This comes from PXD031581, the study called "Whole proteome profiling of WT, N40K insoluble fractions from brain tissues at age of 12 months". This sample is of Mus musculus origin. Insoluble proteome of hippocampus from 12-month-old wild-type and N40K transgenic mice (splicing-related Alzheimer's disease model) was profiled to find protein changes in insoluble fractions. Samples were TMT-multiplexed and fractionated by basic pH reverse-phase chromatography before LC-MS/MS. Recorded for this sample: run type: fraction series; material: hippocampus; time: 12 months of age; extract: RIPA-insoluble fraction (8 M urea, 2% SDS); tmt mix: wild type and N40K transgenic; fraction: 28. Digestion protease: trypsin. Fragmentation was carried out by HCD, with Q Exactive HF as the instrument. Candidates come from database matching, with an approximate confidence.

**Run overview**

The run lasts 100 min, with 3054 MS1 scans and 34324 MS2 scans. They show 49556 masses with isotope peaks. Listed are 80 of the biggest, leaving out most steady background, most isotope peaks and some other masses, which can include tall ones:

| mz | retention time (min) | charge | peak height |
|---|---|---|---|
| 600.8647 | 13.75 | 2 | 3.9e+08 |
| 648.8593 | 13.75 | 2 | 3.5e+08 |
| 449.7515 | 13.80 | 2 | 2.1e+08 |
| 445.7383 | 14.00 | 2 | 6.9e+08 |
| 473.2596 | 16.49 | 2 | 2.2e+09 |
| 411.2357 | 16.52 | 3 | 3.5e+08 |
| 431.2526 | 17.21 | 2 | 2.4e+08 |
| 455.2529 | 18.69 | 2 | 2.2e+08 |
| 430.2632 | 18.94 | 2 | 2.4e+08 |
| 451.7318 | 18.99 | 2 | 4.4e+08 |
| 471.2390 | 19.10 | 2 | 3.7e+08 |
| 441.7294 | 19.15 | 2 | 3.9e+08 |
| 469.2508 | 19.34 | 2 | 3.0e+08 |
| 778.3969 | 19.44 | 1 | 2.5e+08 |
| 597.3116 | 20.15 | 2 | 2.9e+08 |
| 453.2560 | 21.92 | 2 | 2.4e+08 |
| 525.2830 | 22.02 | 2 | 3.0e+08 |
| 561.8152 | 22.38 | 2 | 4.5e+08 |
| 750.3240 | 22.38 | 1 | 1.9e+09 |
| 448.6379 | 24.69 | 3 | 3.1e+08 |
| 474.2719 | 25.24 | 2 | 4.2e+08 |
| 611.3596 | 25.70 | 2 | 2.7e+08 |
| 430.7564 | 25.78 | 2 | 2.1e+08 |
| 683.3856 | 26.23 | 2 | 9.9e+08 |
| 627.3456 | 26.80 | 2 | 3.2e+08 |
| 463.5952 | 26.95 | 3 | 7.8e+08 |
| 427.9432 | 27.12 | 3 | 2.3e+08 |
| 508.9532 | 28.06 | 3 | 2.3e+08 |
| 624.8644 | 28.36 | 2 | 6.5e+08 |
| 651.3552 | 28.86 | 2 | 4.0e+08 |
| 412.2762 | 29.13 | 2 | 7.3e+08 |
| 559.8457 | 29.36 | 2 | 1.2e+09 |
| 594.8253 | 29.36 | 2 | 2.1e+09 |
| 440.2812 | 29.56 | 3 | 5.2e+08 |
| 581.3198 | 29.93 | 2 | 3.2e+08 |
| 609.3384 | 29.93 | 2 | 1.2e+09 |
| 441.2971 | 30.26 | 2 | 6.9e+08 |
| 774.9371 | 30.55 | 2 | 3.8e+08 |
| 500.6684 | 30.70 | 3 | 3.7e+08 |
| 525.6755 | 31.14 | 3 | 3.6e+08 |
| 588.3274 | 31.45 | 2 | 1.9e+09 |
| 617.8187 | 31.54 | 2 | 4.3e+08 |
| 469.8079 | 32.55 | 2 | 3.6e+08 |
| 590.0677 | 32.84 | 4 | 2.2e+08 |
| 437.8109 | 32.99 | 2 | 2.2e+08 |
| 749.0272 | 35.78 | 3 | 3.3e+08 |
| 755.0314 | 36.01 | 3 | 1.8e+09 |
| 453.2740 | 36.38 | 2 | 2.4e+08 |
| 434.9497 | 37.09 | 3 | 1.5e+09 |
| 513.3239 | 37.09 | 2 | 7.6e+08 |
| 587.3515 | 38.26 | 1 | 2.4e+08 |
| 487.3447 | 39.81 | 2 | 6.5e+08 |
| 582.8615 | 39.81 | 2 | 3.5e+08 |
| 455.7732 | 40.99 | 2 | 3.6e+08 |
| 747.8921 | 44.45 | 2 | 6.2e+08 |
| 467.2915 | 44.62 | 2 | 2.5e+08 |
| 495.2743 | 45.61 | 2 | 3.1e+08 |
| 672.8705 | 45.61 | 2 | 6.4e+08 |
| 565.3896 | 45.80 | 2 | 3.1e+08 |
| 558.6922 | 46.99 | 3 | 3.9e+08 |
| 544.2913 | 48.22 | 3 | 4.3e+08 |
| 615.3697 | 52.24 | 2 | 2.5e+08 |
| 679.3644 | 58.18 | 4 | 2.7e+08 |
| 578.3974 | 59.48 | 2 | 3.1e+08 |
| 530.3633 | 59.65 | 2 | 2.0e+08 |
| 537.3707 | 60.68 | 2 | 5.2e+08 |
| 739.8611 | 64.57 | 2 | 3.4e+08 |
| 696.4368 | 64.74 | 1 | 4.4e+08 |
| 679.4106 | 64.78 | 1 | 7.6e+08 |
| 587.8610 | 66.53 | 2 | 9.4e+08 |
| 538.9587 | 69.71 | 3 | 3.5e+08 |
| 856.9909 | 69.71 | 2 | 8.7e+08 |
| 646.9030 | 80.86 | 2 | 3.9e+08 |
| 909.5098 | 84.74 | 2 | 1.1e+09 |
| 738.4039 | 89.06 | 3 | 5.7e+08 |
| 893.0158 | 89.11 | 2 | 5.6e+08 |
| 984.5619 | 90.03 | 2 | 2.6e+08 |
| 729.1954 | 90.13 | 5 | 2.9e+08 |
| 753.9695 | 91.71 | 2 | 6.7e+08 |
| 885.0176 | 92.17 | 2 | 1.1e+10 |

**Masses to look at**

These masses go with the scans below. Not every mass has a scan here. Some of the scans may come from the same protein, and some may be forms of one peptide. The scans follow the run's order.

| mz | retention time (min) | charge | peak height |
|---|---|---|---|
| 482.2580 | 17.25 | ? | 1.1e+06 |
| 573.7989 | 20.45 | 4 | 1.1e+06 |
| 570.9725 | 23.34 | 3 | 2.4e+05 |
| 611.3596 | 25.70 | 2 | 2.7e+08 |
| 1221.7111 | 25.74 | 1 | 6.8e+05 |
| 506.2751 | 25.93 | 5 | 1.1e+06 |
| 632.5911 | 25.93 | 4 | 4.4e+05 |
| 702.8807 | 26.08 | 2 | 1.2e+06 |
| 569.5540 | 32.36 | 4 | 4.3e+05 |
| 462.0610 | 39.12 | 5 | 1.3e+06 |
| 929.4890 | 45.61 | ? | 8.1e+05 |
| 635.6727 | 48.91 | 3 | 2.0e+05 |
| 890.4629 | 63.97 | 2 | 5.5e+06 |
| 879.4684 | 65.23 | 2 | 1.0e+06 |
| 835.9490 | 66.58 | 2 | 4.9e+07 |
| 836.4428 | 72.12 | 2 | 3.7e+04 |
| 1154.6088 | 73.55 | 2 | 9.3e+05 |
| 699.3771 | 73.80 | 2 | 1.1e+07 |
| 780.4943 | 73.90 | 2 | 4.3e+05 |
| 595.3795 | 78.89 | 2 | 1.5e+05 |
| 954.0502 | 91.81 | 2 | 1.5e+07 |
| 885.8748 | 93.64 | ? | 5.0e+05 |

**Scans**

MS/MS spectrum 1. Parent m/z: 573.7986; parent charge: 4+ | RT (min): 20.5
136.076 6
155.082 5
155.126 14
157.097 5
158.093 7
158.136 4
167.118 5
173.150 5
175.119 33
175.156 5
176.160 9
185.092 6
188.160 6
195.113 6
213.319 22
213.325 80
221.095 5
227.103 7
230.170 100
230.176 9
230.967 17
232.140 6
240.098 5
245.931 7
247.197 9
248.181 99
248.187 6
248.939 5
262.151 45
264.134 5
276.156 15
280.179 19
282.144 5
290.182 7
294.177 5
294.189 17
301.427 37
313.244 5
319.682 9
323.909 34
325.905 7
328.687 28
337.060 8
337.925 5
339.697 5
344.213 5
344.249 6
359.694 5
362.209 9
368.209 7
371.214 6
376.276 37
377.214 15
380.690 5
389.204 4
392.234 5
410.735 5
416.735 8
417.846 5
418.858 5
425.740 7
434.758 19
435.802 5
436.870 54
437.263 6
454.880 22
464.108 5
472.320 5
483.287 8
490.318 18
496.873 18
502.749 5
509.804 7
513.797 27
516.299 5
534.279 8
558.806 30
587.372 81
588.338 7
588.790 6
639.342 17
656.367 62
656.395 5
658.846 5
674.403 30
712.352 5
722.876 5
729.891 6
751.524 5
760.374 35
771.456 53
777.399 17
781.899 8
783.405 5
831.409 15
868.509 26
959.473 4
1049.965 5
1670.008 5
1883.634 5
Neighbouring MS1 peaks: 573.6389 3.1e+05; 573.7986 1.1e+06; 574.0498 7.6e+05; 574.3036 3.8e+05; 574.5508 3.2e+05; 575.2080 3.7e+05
Likeliest peptide: (tmt)-NGK(tmt)DQDAEQAPEYRGR
Confidence in the match: 90%
From: Myelin-oligodendrocyte glycoprotein (Mog, Q61885)
Labelled peaks: 136.076 imm(Y); 158.093 y1-17; 175.119 y1; 230.170 intact tag; 232.140 y2; 276.156 y4^2+; 344.213 b1; 371.214 y3-17; 380.690 y6-17^2+; 389.204 y6^2+; 437.263 b4^2+; 534.279 y4-17; 558.806 b6^2+; 588.790 y10^2+; 658.846 b8^2+; 722.876 b9^2+; 760.374 y6-17; 777.399 y6; 831.409 y7-17; 959.473 y8-17

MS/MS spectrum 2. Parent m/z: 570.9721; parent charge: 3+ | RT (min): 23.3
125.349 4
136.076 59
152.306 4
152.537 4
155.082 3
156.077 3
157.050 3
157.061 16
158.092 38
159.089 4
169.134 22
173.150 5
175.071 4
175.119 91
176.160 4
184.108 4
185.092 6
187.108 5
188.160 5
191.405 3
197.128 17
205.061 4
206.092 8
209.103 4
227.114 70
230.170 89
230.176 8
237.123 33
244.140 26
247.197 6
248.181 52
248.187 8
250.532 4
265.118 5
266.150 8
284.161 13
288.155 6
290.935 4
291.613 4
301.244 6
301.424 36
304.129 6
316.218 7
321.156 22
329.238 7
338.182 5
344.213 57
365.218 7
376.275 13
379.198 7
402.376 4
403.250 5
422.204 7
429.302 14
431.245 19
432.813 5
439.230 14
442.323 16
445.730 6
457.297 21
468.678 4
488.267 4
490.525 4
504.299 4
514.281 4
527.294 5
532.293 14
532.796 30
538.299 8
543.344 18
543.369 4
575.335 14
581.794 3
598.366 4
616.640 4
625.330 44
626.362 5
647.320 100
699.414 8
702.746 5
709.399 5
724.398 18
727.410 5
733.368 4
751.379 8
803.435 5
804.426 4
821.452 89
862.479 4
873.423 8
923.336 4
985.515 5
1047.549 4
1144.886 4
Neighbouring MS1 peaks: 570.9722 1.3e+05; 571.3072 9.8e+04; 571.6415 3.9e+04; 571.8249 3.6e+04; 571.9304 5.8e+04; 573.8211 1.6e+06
Likeliest peptide: (tmt)-NSTDSRPVSVTYR
Confidence in the match: 99%
From: WD repeat-containing protein 20 (Wdr20, Q9D5R2)
Labelled peaks: 136.076 imm(Y); 158.092 y1-17; 169.134 internal PV-28; 175.119 y1; 187.108 internal VS; 197.128 internal PV; 230.170 intact tag; 237.123 internal TY-28; 244.140 internal SR; 265.118 internal TY; 266.150 internal PVS-18; 284.161 internal PVS; 288.155 internal SVT; 316.218 a1; 321.156 y2-17; 338.182 y2; 344.213 b1; 403.250 a2; 422.204 y3-17; 431.245 b2; 439.230 y3; 445.730 b6^2+; 504.299 a3; 514.281 b3-18; 532.293 b3; 532.796 y9^2+; 538.299 y4; 581.794 y10-17^2+; 625.330 y5; 647.320 b4; 724.398 y6; 803.435 y7-18; 804.426 y7-17; 821.452 y7; 873.423 b6-17; 1047.549 y9-17

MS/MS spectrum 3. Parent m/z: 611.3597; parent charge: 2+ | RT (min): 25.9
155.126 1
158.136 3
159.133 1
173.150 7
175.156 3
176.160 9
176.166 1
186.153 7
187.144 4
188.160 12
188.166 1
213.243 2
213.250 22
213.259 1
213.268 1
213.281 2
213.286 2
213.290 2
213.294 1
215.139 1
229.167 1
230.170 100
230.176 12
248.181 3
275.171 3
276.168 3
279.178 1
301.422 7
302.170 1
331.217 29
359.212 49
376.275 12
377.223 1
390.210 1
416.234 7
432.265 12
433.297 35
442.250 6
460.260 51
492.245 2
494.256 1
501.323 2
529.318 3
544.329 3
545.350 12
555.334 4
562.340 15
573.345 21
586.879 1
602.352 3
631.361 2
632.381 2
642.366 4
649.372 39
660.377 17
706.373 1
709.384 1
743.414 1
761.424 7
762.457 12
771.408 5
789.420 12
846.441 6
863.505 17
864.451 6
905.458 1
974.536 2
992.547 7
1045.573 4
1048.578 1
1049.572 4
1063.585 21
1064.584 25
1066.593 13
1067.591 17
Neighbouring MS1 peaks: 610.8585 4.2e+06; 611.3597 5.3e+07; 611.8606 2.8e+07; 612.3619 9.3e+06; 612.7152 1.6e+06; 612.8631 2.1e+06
Likeliest peptide: (tmt)-ETISEGK(tmt)
Confidence in the match: 99%
From: Myelin-oligodendrocyte glycoprotein (Mog, Q61885)
Labelled peaks: 187.144 internal TI-28; 215.139 internal TI; 230.170 intact tag; 302.170 internal TIS; 331.217 a1; 359.212 b1; 376.275 y1; 432.265 a2; 433.297 y2; 442.250 b2-18; 460.260 b2; 544.329 y3-18; 545.350 a3; 555.334 b3-18; 562.340 y3; 573.345 b3; 602.352 parent-18^2+; 631.361 y4-18; 632.381 a4; 642.366 b4-18; 649.372 y4; 660.377 b4; 761.424 a5; 762.457 y5; 771.408 b5-18; 789.420 b5; 846.441 b6; 863.505 y6

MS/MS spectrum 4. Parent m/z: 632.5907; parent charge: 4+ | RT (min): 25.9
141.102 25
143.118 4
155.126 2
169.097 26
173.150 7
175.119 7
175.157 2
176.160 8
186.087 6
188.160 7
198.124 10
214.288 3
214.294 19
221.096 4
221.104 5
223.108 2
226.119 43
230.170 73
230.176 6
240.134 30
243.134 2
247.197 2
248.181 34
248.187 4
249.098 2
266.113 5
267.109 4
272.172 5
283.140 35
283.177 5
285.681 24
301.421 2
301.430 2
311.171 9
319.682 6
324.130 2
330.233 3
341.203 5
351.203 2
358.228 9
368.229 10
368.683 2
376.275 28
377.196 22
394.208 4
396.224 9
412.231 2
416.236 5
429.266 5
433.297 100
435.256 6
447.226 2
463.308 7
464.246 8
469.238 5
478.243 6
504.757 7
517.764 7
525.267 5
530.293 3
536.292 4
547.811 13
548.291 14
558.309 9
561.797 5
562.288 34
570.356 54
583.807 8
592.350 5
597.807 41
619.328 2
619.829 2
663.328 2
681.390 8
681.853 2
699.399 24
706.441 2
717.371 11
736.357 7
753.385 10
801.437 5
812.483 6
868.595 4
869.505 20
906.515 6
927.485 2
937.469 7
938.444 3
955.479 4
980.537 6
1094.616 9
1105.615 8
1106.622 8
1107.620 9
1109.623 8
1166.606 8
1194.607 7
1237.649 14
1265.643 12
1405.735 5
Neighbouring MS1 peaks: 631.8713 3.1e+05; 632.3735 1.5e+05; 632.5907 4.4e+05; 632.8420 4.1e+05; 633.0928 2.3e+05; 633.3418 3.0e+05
Likeliest peptide: (tmt)-HRDDTTPAAAPAPQGLEHGK(tmt)
Confidence in the match: 99%
From: FAD-linked sulfhydryl oxidase ALR (Gfer, P56213)
Labelled peaks: 141.102 internal PA-28; 169.097 internal PA; 186.087 internal QG; 198.124 internal PQ-28; 226.119 internal PQ; 230.170 intact tag; 240.134 internal PAA; 243.134 internal LE; 249.098 internal EH-18; 267.109 internal EH; 283.140 internal PQG; 285.681 y3^2+; 311.171 b3-17^2+; 319.682 b3^2+; 324.130 internal EHG; 368.683 b4-17^2+; 376.275 y1; 377.196 b4^2+; 394.208 internal PAPQ; 396.224 internal PQGL; 433.297 y2; 435.256 y6^2+; 469.238 b6-18^2+; 478.243 b6^2+; 517.764 b7-18^2+; 525.267 internal PQGLE; 547.811 y8^2+; 562.288 b8^2+; 570.356 y3; 597.807 b9^2+; 681.390 y4-18; 681.853 b11^2+; 699.399 y4; 717.371 b12^2+; 736.357 b4-17; 753.385 b4; 812.483 y5; 869.505 y6; 927.485 a6; 937.469 b6-18; 938.444 b6-17; 955.479 b6; 980.537 y7-17; 1094.616 y8; 1166.606 a9; 1194.607 b9; 1237.649 a10; 1265.643 b10

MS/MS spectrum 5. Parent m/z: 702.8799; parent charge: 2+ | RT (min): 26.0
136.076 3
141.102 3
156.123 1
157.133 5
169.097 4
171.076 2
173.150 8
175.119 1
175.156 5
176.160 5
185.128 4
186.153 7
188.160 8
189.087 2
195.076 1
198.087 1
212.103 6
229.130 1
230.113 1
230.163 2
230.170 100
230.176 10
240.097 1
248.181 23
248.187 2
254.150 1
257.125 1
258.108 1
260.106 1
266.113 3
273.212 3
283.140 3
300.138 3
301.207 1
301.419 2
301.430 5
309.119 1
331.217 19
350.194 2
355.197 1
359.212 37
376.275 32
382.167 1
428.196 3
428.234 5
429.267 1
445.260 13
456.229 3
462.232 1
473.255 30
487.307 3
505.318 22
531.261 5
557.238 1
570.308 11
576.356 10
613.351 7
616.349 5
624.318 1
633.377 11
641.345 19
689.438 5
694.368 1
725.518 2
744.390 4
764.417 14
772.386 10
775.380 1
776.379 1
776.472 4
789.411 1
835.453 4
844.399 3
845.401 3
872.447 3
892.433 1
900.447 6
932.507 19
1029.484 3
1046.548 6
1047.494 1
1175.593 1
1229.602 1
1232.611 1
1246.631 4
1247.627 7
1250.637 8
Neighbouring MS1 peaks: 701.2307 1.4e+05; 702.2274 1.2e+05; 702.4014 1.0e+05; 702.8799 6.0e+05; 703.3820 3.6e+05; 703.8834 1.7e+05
Likeliest peptide: (tmt)-ENPAMQEK(tmt)
Confidence in the match: 99%
From: C-Jun-amino-terminal kinase-interacting protein 4 (Spag9, Q58A65)
Labelled peaks: 141.102 internal PA-28; 169.097 internal PA; 212.103 internal NP; 230.113 internal QE-28; 230.170 intact tag; 240.097 internal QE-18; 258.108 internal QE; 260.106 internal MQ; 283.140 internal NPA; 300.138 internal PAM; 331.217 a1; 359.212 b1; 376.275 y1; 428.196 internal PAMQ; 445.260 a2; 456.229 b2-17; 473.255 b2; 487.307 y2-18; 505.318 y2; 557.238 internal PAMQE; 570.308 b3; 613.351 a4; 616.349 y3-17; 624.318 b4-17; 633.377 y3; 641.345 b4; 694.368 parent-17^2+; 744.390 a5; 764.417 y4; 772.386 b5; 835.453 y5; 872.447 a6; 900.447 b6; 932.507 y6; 1029.484 b7; 1046.548 y7

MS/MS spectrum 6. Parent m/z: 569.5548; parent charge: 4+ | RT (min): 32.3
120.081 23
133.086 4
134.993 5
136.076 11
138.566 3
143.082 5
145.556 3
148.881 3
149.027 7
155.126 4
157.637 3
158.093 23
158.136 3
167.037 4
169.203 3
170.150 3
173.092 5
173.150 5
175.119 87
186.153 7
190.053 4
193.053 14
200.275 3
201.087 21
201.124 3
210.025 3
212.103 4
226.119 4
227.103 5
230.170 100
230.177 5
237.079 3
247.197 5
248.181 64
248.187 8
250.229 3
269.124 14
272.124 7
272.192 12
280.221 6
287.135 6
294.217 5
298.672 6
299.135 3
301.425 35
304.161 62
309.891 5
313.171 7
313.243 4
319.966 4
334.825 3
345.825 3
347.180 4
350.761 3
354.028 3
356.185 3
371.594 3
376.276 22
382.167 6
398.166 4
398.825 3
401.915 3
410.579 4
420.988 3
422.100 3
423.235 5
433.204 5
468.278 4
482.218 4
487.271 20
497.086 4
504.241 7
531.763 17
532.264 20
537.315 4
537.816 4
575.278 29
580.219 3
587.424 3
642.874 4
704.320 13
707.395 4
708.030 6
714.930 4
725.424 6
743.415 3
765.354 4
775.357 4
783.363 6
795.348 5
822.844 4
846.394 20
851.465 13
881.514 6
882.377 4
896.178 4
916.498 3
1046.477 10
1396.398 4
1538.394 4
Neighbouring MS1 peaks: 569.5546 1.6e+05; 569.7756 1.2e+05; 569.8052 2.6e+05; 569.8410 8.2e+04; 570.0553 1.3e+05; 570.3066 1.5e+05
Likeliest peptide: (tmt)-K(tmt)LEEDRAEAAEAAEER
Confidence in the match: 99%
From: Hamartin (Tsc1, Q9EP53)
Labelled peaks: 158.093 y1-17; 175.119 y1; 230.170 intact tag; 272.124 internal AEA; 287.135 y2-17; 294.217 b1^2+; 304.161 y2; 350.761 b2^2+; 410.579 b6^3+; 433.204 y3; 504.241 y4; 537.315 b5^2+; 537.816 b5^2+ M+1; 575.278 y5; 587.424 b1; 704.320 y6; 775.357 y7; 846.394 y8; 1046.477 y10

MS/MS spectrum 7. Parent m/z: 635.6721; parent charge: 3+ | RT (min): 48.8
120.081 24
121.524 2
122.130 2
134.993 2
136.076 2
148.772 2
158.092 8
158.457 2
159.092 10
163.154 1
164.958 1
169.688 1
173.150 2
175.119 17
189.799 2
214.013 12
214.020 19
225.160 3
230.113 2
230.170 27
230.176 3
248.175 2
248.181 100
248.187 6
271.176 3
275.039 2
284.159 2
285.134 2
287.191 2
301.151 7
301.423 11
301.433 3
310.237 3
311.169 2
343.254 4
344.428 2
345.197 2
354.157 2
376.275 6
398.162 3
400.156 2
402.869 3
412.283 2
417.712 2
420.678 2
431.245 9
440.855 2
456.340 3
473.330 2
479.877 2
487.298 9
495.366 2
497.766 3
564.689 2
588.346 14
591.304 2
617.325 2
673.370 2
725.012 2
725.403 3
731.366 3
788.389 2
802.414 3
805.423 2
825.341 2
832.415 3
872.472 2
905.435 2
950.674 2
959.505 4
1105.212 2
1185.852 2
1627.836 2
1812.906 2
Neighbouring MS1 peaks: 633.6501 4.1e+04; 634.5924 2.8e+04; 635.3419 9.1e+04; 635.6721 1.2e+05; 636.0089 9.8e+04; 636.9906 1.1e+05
Likeliest peptide: (tmt)-NSWNTISFHTGAALR picked at isotope +1
Confidence in the match: 99%
From: Contactin-associated protein 1 (Cntnap1, O54991)
Labelled peaks: 120.081 imm(F); 158.092 y1-17; 159.092 imm(W); 175.119 y1; 230.113 internal TGA; 230.170 intact tag; 271.176 y2-17; 301.151 internal TGAA; 431.245 b2; 487.298 y5; 588.346 y6; 617.325 b3; 725.403 y7; 731.366 b4; 832.415 b5; 872.472 y8; 959.505 y9

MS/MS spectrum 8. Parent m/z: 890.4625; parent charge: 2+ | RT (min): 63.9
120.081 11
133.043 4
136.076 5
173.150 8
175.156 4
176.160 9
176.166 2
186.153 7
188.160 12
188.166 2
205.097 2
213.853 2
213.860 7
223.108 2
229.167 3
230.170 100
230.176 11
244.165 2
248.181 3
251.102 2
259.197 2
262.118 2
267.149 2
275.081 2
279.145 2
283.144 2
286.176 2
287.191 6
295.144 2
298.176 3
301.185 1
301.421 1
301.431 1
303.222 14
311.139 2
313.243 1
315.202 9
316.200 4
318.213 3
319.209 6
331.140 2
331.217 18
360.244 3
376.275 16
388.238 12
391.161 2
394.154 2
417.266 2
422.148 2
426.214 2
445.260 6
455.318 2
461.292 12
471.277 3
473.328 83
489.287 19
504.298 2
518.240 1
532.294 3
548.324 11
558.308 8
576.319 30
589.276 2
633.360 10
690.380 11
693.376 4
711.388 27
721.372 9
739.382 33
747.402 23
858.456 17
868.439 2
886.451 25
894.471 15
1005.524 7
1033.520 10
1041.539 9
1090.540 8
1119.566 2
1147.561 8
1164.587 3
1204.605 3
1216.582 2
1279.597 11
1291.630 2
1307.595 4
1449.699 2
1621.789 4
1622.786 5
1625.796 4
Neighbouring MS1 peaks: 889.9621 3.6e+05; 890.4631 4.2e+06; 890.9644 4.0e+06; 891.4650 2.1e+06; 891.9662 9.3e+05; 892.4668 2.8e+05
Likeliest peptide: (tmt)-TGTSYFFGGC(cam)PK(tmt)
Confidence in the match: 99%
From: Contactin-associated protein 1 (Cntnap1, O54991)
Labelled peaks: 120.081 imm(F); 133.043 imm(C(cam)); 136.076 imm(Y); 205.097 internal FG; 223.108 internal SY-28; 230.170 intact tag; 251.102 internal SY; 262.118 internal FGG; 267.149 internal FF-28; 275.081 internal GGC(cam); 283.144 internal YF-28; 295.144 internal FF; 303.222 a1; 311.139 internal YF; 331.217 b1; 360.244 a2; 376.275 y1; 388.238 b2; 422.148 internal FGGC(cam); 455.318 y2-18; 461.292 a3; 471.277 b3-18; 473.328 y2; 489.287 b3; 548.324 a4; 558.308 b4-18; 576.319 b4; 633.360 y3; 690.380 y4; 711.388 a5; 721.372 b5-18; 739.382 b5; 747.402 y5; 858.456 a6; 868.439 b6-18; 886.451 b6; 894.471 y6; 1005.524 a7; 1033.520 b7; 1041.539 y7; 1090.540 b8; 1119.566 a9; 1147.561 b9; 1204.605 y8; 1279.597 a10; 1291.630 y9; 1307.595 b10; 1449.699 y11

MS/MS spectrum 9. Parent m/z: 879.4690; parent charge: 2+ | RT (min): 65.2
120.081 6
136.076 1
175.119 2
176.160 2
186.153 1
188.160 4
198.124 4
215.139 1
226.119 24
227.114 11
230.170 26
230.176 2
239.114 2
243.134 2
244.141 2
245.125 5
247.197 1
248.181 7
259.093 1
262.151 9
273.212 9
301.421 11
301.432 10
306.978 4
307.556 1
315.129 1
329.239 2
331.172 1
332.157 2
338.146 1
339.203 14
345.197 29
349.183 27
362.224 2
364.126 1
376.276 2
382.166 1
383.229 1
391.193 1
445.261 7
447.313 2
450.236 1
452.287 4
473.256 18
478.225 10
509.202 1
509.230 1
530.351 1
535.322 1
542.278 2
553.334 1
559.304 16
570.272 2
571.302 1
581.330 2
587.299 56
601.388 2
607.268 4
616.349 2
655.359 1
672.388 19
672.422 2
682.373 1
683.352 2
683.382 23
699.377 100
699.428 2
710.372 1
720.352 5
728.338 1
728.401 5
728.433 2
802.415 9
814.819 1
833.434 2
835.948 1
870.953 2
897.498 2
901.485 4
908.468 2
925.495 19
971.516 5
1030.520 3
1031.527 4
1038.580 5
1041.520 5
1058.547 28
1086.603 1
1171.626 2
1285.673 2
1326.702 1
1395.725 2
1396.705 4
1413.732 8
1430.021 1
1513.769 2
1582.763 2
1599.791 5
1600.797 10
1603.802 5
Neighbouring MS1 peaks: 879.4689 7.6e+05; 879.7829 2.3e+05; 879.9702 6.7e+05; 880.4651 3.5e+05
Likeliest peptide: (tmt)-DQNLPQILEESRS
Confidence in the match: 99%
From: Contactin-associated protein 1 (Cntnap1, O54991)
Labelled peaks: 198.124 internal PQ-28; 215.139 internal LE-28; 226.119 internal PQ; 230.170 intact tag; 243.134 internal LE; 244.141 y2-18; 245.125 y2-17; 259.093 internal EE; 262.151 y2; 331.172 y3-18; 332.157 y3-17; 339.203 internal LPQ; 345.197 b1; 349.183 y3; 445.261 a2; 452.287 internal LPQI; 473.256 b2; 478.225 y4; 559.304 a3; 570.272 b3-17; 581.330 internal PQILE; 587.299 b3; 607.268 y5; 682.373 b4-18; 683.352 b4-17; 710.372 internal PQILEE; 720.352 y6; 833.434 y7; 870.953 parent-17^2+; 897.498 a6; 908.468 b6-17; 925.495 b6; 1038.580 b7; 1041.520 y9-17; 1058.547 y9; 1171.626 y10; 1285.673 y11; 1395.725 y12-18; 1396.705 y12-17; 1413.732 y12

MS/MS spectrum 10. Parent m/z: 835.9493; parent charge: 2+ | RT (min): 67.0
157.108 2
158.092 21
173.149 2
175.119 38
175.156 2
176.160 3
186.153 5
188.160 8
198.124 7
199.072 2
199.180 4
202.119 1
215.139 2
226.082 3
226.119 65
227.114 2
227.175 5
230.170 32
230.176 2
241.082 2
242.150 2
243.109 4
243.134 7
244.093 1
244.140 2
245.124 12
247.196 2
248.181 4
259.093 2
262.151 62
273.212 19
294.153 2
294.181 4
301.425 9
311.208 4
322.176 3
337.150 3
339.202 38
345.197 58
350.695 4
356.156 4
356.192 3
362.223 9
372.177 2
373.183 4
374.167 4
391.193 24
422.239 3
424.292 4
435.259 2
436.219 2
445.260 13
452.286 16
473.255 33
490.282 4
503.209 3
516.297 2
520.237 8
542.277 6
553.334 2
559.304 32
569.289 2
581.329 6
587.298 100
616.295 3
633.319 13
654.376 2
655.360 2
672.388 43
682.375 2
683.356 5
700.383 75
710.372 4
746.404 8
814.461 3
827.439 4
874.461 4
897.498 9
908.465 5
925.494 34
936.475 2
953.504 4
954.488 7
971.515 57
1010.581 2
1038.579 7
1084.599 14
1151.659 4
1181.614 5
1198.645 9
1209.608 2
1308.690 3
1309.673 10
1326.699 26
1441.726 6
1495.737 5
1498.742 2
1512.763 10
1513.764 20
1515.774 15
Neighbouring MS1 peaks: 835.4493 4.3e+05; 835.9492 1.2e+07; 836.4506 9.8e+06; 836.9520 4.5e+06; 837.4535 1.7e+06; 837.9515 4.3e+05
Compared with scan 9, this peptide measures about 87.04 Da lighter. The peaks in common include that scan's b1, b2, b3, b6 and b7. Moved by the same mass: scan 9's y3 to 262.151 (y2 here), y4 to 391.193 (y3 here), y5 to 520.237 (y4 here), y6 to 633.319 (y5 here), y7 to 746.404 (y6 here).
Likeliest peptide: (tmt)-DQNLPQILEESR
Confidence in the match: 99%
From: Contactin-associated protein 1 (Cntnap1, O54991)
Labelled peaks: 157.108 y1-18; 158.092 y1-17; 175.119 y1; 198.124 internal PQ-28; 199.180 internal IL-28; 215.139 internal LE-28; 226.119 internal PQ; 227.175 internal IL; 230.170 intact tag; 241.082 internal EE-18; 242.150 internal QI; 243.109 internal QN; 243.134 internal LE; 244.140 y2-18; 245.124 y2-17; 259.093 internal EE; 262.151 y2; 339.202 internal LPQ; 345.197 b1; 356.192 internal QNL; 372.177 internal LEE; 373.183 y3-18; 374.167 y3-17; 391.193 y3; 445.260 a2; 452.286 internal LPQI; 473.255 b2; 503.209 y4-17; 520.237 y4; 559.304 a3; 569.289 b3-18; 581.329 internal PQILE; 587.298 b3; 616.295 y5-17; 633.319 y5; 672.388 a4; 682.375 b4-18; 683.356 b4-17; 700.383 b4; 710.372 internal PQILEE; 746.404 y6; 827.439 parent-17^2+; 874.461 y7; 897.498 a6; 908.465 b6-17; 925.494 b6; 953.504 y8-18; 954.488 y8-17; 971.515 y8; 1010.581 a7; 1038.579 b7; 1084.599 y9; 1151.659 b8; 1181.614 y10-17; 1198.645 y10; 1308.690 y11-18; 1309.673 y11-17; 1326.699 y11

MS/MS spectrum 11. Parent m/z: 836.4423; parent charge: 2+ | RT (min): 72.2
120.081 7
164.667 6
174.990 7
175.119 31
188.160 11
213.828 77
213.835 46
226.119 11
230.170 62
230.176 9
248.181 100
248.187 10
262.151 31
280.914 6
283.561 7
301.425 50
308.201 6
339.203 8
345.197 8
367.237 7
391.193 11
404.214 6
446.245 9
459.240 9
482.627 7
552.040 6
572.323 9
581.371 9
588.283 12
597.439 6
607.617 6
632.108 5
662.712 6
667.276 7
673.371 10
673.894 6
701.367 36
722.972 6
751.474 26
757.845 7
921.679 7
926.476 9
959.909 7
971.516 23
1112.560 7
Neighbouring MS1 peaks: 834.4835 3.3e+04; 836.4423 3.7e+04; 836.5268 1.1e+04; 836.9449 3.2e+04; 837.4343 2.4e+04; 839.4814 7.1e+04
Relative to scan 10, the neutral mass is about 0.99 Da heavier. The peaks in common include that scan's b1, y1, y2, y3 and y8. Moved by the same mass: that scan's b3 to 588.283, b4 to 701.367, b6 to 926.476.
Likeliest peptide: (tmt)-DQN(deam)LPQILEESR
Confidence in the match: 65%
Close rivals: (tmt)-DQ(deam)NLPQILEESR (prob. 30%)
The peaks do not settle the modification site.
From: Contactin-associated protein 1 (Cntnap1, O54991)
Labelled peaks (best match): 175.119 y1; 230.170 intact tag; 262.151 y2; 339.203 internal LPQ; 345.197 b1; 391.193 y3; 588.283 b3; 673.371 a4; 701.367 b4; 926.476 b6; 971.516 y8

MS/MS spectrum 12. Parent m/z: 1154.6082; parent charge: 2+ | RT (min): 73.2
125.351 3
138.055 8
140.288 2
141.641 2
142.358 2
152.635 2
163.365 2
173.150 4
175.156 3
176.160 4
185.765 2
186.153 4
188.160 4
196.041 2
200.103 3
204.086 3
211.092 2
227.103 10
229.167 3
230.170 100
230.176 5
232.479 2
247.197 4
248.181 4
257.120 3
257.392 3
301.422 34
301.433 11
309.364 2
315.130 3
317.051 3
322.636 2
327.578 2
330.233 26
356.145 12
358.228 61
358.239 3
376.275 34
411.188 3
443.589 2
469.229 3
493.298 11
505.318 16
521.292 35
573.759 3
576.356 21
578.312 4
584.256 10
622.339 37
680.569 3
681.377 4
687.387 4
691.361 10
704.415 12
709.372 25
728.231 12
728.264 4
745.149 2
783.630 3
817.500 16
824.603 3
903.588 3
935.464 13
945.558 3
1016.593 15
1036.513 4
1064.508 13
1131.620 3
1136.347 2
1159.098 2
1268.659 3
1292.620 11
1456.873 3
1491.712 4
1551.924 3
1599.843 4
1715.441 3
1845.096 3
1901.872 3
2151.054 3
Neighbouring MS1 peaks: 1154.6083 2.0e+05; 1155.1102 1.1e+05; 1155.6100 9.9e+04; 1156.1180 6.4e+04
Likeliest peptide: (tmt)-QYTSPEEIDAQLQAEK(tmt)
Confidence in the match: 99%
From: 28 kDa heat- and acid-stable phosphoprotein (Pdap1, Q3UHX2)
Labelled peaks: 200.103 internal AQ; 227.103 internal PE; 230.170 intact tag; 315.130 internal DAQ; 330.233 a1; 356.145 internal PEE; 358.228 b1; 376.275 y1; 469.229 internal PEEI; 493.298 a2; 505.318 y2; 521.292 b2; 576.356 y3; 584.256 internal PEEID; 622.339 b3; 681.377 a4; 691.361 b4-18; 704.415 y4; 709.372 b4; 817.500 y5; 935.464 b6; 945.558 y6; 1016.593 y7; 1036.513 a7; 1064.508 b7; 1131.620 y8; 1292.620 b9; 1491.712 b11; 1599.843 y12

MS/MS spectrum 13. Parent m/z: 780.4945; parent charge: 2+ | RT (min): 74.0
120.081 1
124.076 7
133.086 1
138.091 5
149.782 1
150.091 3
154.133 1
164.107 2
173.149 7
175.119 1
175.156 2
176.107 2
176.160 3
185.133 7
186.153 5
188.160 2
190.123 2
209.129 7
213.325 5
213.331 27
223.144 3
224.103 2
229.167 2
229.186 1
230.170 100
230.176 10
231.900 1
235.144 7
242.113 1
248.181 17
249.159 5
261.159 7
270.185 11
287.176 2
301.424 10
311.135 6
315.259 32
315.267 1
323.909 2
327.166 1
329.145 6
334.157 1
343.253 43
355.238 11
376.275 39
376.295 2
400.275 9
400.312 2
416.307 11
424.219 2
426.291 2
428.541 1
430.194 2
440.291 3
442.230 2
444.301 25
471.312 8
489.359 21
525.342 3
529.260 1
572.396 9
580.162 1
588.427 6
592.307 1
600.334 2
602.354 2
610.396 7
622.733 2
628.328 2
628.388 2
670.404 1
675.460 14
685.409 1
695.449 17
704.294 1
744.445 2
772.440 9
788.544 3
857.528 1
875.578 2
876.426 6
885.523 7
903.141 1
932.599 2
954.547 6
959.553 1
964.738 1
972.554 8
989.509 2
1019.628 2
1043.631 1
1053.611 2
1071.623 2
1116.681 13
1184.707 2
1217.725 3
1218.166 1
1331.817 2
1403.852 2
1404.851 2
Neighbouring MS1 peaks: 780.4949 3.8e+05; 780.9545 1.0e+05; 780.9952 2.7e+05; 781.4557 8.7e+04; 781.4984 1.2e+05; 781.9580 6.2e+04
Likeliest peptide: (tmt)-LTPSGSISVIK(tmt)
Confidence in the match: 99%
From: Inositol hexakisphosphate and diphosphoinositol-pentakisphosphate kinase 2 (Ppip5k2, Q6ZQB6)
Labelled peaks: 224.103 internal PSG-18; 230.170 intact tag; 242.113 internal PSG; 315.259 a1; 329.145 internal PSGS; 343.253 b1; 376.275 y1; 416.307 a2; 426.291 b2-18; 442.230 internal PSGSI; 444.301 b2; 489.359 y2; 529.260 internal PSGSIS; 588.427 y3; 628.388 b4; 675.460 y4; 685.409 b5; 744.445 a6; 772.440 b6; 788.544 y5; 857.528 a7; 875.578 y6; 885.523 b7; 932.599 y7; 954.547 b8-18; 972.554 b8; 1019.628 y8; 1043.631 a9; 1053.611 b9-18; 1071.623 b9; 1116.681 y9; 1184.707 b10; 1217.725 y10

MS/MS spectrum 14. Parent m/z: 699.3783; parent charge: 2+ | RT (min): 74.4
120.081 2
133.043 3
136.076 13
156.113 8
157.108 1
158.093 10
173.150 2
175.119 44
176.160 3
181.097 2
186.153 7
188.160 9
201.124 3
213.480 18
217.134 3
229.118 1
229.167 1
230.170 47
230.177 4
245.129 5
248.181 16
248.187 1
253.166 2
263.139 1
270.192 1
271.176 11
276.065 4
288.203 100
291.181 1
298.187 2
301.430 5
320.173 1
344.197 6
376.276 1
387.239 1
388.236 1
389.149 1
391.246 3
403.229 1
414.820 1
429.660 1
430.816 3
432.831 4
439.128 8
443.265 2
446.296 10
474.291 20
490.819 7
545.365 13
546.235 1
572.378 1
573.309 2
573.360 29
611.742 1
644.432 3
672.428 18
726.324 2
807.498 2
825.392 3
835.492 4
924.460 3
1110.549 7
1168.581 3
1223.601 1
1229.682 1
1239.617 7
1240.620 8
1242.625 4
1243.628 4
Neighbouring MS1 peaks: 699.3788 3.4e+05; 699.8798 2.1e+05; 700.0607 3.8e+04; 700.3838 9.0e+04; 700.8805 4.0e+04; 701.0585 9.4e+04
Likeliest peptide: (tmt)-PFVVYC(cam)DIR
Confidence in the match: 99%
From: Contactin-associated protein 1 (Cntnap1, O54991)
Labelled peaks: 120.081 imm(F); 133.043 imm(C(cam)); 136.076 imm(Y); 157.108 y1-18; 158.093 y1-17; 175.119 y1; 201.124 internal DI-28; 229.118 internal DI; 230.170 intact tag; 263.139 internal VY; 270.192 y2-18; 271.176 y2-17; 276.065 internal C(cam)D; 288.203 y2; 389.149 internal C(cam)DI; 403.229 y3; 439.128 internal YC(cam)D; 446.296 a2; 474.291 b2; 545.365 a3; 546.235 y4-17; 573.360 b3; 644.432 a4; 672.428 b4; 726.324 y5; 807.498 a5; 825.392 y6; 835.492 b5; 924.460 y7; 1110.549 b7

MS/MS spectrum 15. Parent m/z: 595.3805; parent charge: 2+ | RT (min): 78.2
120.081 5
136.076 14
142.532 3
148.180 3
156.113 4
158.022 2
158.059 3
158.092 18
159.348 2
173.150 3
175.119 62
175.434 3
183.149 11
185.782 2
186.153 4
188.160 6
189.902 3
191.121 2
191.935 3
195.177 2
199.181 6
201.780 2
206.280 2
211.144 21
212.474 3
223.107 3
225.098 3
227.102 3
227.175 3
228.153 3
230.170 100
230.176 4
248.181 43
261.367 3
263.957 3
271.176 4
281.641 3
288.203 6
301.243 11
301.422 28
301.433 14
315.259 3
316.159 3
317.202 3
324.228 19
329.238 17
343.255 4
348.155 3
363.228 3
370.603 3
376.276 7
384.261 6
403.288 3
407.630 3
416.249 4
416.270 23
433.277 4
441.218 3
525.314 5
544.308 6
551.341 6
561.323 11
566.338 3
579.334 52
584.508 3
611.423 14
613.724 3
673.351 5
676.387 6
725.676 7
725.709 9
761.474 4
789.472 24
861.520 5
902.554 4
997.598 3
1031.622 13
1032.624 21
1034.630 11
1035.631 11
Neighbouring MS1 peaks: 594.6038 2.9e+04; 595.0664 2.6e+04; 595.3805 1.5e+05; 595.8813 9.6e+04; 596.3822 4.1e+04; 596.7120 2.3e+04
Likeliest peptide: (tmt)-VSYPLLIR
Confidence in the match: 99%
From: Contactin-associated protein 1 (Cntnap1, O54991)
Labelled peaks: 136.076 imm(Y); 158.092 y1-17; 175.119 y1; 230.170 intact tag; 271.176 y2-17; 288.203 y2; 301.243 a1; 324.228 internal PLL; 329.238 b1; 348.155 internal SYP; 384.261 y3-17; 416.270 b2; 551.341 a3; 561.323 b3-18; 579.334 b3; 611.423 y5; 676.387 b4; 761.474 a5; 789.472 b5; 861.520 y7; 902.554 b6

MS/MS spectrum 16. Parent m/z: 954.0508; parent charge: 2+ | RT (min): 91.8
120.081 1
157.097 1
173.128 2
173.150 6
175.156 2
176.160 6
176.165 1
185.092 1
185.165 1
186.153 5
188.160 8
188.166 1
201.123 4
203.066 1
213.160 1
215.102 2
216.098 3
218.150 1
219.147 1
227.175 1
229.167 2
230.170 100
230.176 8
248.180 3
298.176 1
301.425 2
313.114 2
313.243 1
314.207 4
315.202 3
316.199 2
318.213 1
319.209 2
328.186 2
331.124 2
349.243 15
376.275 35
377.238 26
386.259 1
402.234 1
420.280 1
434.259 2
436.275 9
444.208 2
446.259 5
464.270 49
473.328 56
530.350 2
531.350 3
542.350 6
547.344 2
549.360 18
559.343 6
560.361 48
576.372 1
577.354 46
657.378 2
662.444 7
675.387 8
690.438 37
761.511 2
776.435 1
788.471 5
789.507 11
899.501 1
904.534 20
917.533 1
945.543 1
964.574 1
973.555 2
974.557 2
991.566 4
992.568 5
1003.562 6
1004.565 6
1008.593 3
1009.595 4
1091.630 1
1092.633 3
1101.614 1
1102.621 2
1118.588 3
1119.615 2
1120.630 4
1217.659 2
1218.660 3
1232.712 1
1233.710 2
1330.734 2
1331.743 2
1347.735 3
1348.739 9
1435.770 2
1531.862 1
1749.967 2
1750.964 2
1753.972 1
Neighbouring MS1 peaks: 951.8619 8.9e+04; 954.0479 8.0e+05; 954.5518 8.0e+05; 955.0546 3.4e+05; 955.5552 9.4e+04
Likeliest peptide: (tmt)-FSLLVDSQLDSPK(tmt)
Confidence in the match: 99%
From: Contactin-associated protein 1 (Cntnap1, O54991)
Labelled peaks: 120.081 imm(F); 157.097 internal SP-28; 173.128 internal SL-28; 185.092 internal SP; 185.165 internal LV-28; 201.123 internal SL; 203.066 internal DS; 213.160 internal LV; 215.102 internal VD; 216.098 internal SQ; 227.175 internal LL; 230.170 intact tag; 313.114 internal DSQ-18; 314.207 internal SLL; 328.186 internal LVD; 331.124 internal DSQ; 349.243 a1; 376.275 y1; 377.238 b1; 436.275 a2; 444.208 internal DSQL; 446.259 b2-18; 464.270 b2; 473.328 y2; 542.350 y3-18; 549.360 a3; 559.343 b3-18; 560.361 y3; 577.354 b3; 657.378 y4-18; 662.444 a4; 675.387 y4; 690.438 b4; 761.511 a5; 788.471 y5; 789.507 b5; 899.501 y6-17; 904.534 b6; 973.555 b7-18; 974.557 b7-18 M+1; 991.566 b7; 992.568 b7 M+1; 1003.562 y7; 1004.565 y7 M+1; 1091.630 a8; 1101.614 b8-18; 1118.588 y8; 1119.615 b8; 1217.659 y9; 1232.712 b9; 1233.710 b9 M+1; 1330.734 y10; 1331.743 y10 M+1; 1347.735 b10

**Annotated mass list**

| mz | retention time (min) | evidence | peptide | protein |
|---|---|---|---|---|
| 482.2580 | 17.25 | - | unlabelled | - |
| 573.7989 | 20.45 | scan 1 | (tmt)-NGK(tmt)DQDAEQAPEYRGR | Mog |
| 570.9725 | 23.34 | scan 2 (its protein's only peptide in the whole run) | (tmt)-NSTDSRPVSVTYR | Wdr20 (rests on one peptide) |
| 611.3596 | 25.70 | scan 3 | (tmt)-ETISEGK(tmt) | Mog |
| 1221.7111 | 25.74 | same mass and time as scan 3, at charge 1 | (tmt)-ETISEGK(tmt) | Mog |
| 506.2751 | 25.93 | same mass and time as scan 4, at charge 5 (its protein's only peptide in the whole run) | (tmt)-HRDDTTPAAAPAPQGLEHGK(tmt) | Gfer (rests on one peptide) |
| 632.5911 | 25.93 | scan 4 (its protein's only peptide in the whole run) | (tmt)-HRDDTTPAAAPAPQGLEHGK(tmt) | Gfer (rests on one peptide) |
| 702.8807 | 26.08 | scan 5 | (tmt)-ENPAMQEK(tmt) | Spag9 |
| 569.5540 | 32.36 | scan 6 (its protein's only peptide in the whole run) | (tmt)-K(tmt)LEEDRAEAAEAAEER | Tsc1 (rests on one peptide) |
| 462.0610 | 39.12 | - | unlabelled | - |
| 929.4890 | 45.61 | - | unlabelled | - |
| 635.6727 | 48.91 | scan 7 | (tmt)-NSWNTISFHTGAALR picked at isotope +1 | Cntnap1 |
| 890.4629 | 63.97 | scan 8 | (tmt)-TGTSYFFGGC(cam)PK(tmt) | Cntnap1 |
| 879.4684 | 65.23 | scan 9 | (tmt)-DQNLPQILEESRS | Cntnap1 |
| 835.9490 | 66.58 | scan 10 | (tmt)-DQNLPQILEESR | Cntnap1 |
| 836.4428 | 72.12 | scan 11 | (tmt)-DQN(deam)LPQILEESR (site uncertain) | Cntnap1 |
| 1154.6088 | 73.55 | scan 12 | (tmt)-QYTSPEEIDAQLQAEK(tmt) | Pdap1 |
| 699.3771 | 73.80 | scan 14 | (tmt)-PFVVYC(cam)DIR | Cntnap1 |
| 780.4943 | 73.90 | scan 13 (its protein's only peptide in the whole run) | (tmt)-LTPSGSISVIK(tmt) | Ppip5k2 (rests on one peptide) |
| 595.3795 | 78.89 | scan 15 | (tmt)-VSYPLLIR | Cntnap1 |
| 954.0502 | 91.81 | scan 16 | (tmt)-FSLLVDSQLDSPK(tmt) | Cntnap1 |
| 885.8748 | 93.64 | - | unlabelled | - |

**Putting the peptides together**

- Scans 1 and 3: 2 peptides of Myelin-oligodendrocyte glycoprotein (Mog, Q61885). These scans cover residues 81-96 and 102-108 of its 246 residues.
- Scans 7, 8, 9, 10, 11, 14, 15 and 16: 7 peptides of Contactin-associated protein 1 (Cntnap1, O54991). These scans cover residues 471-490, 611-619, 784-798, 1170-1182 and 1372-1384 of its 1385 residues.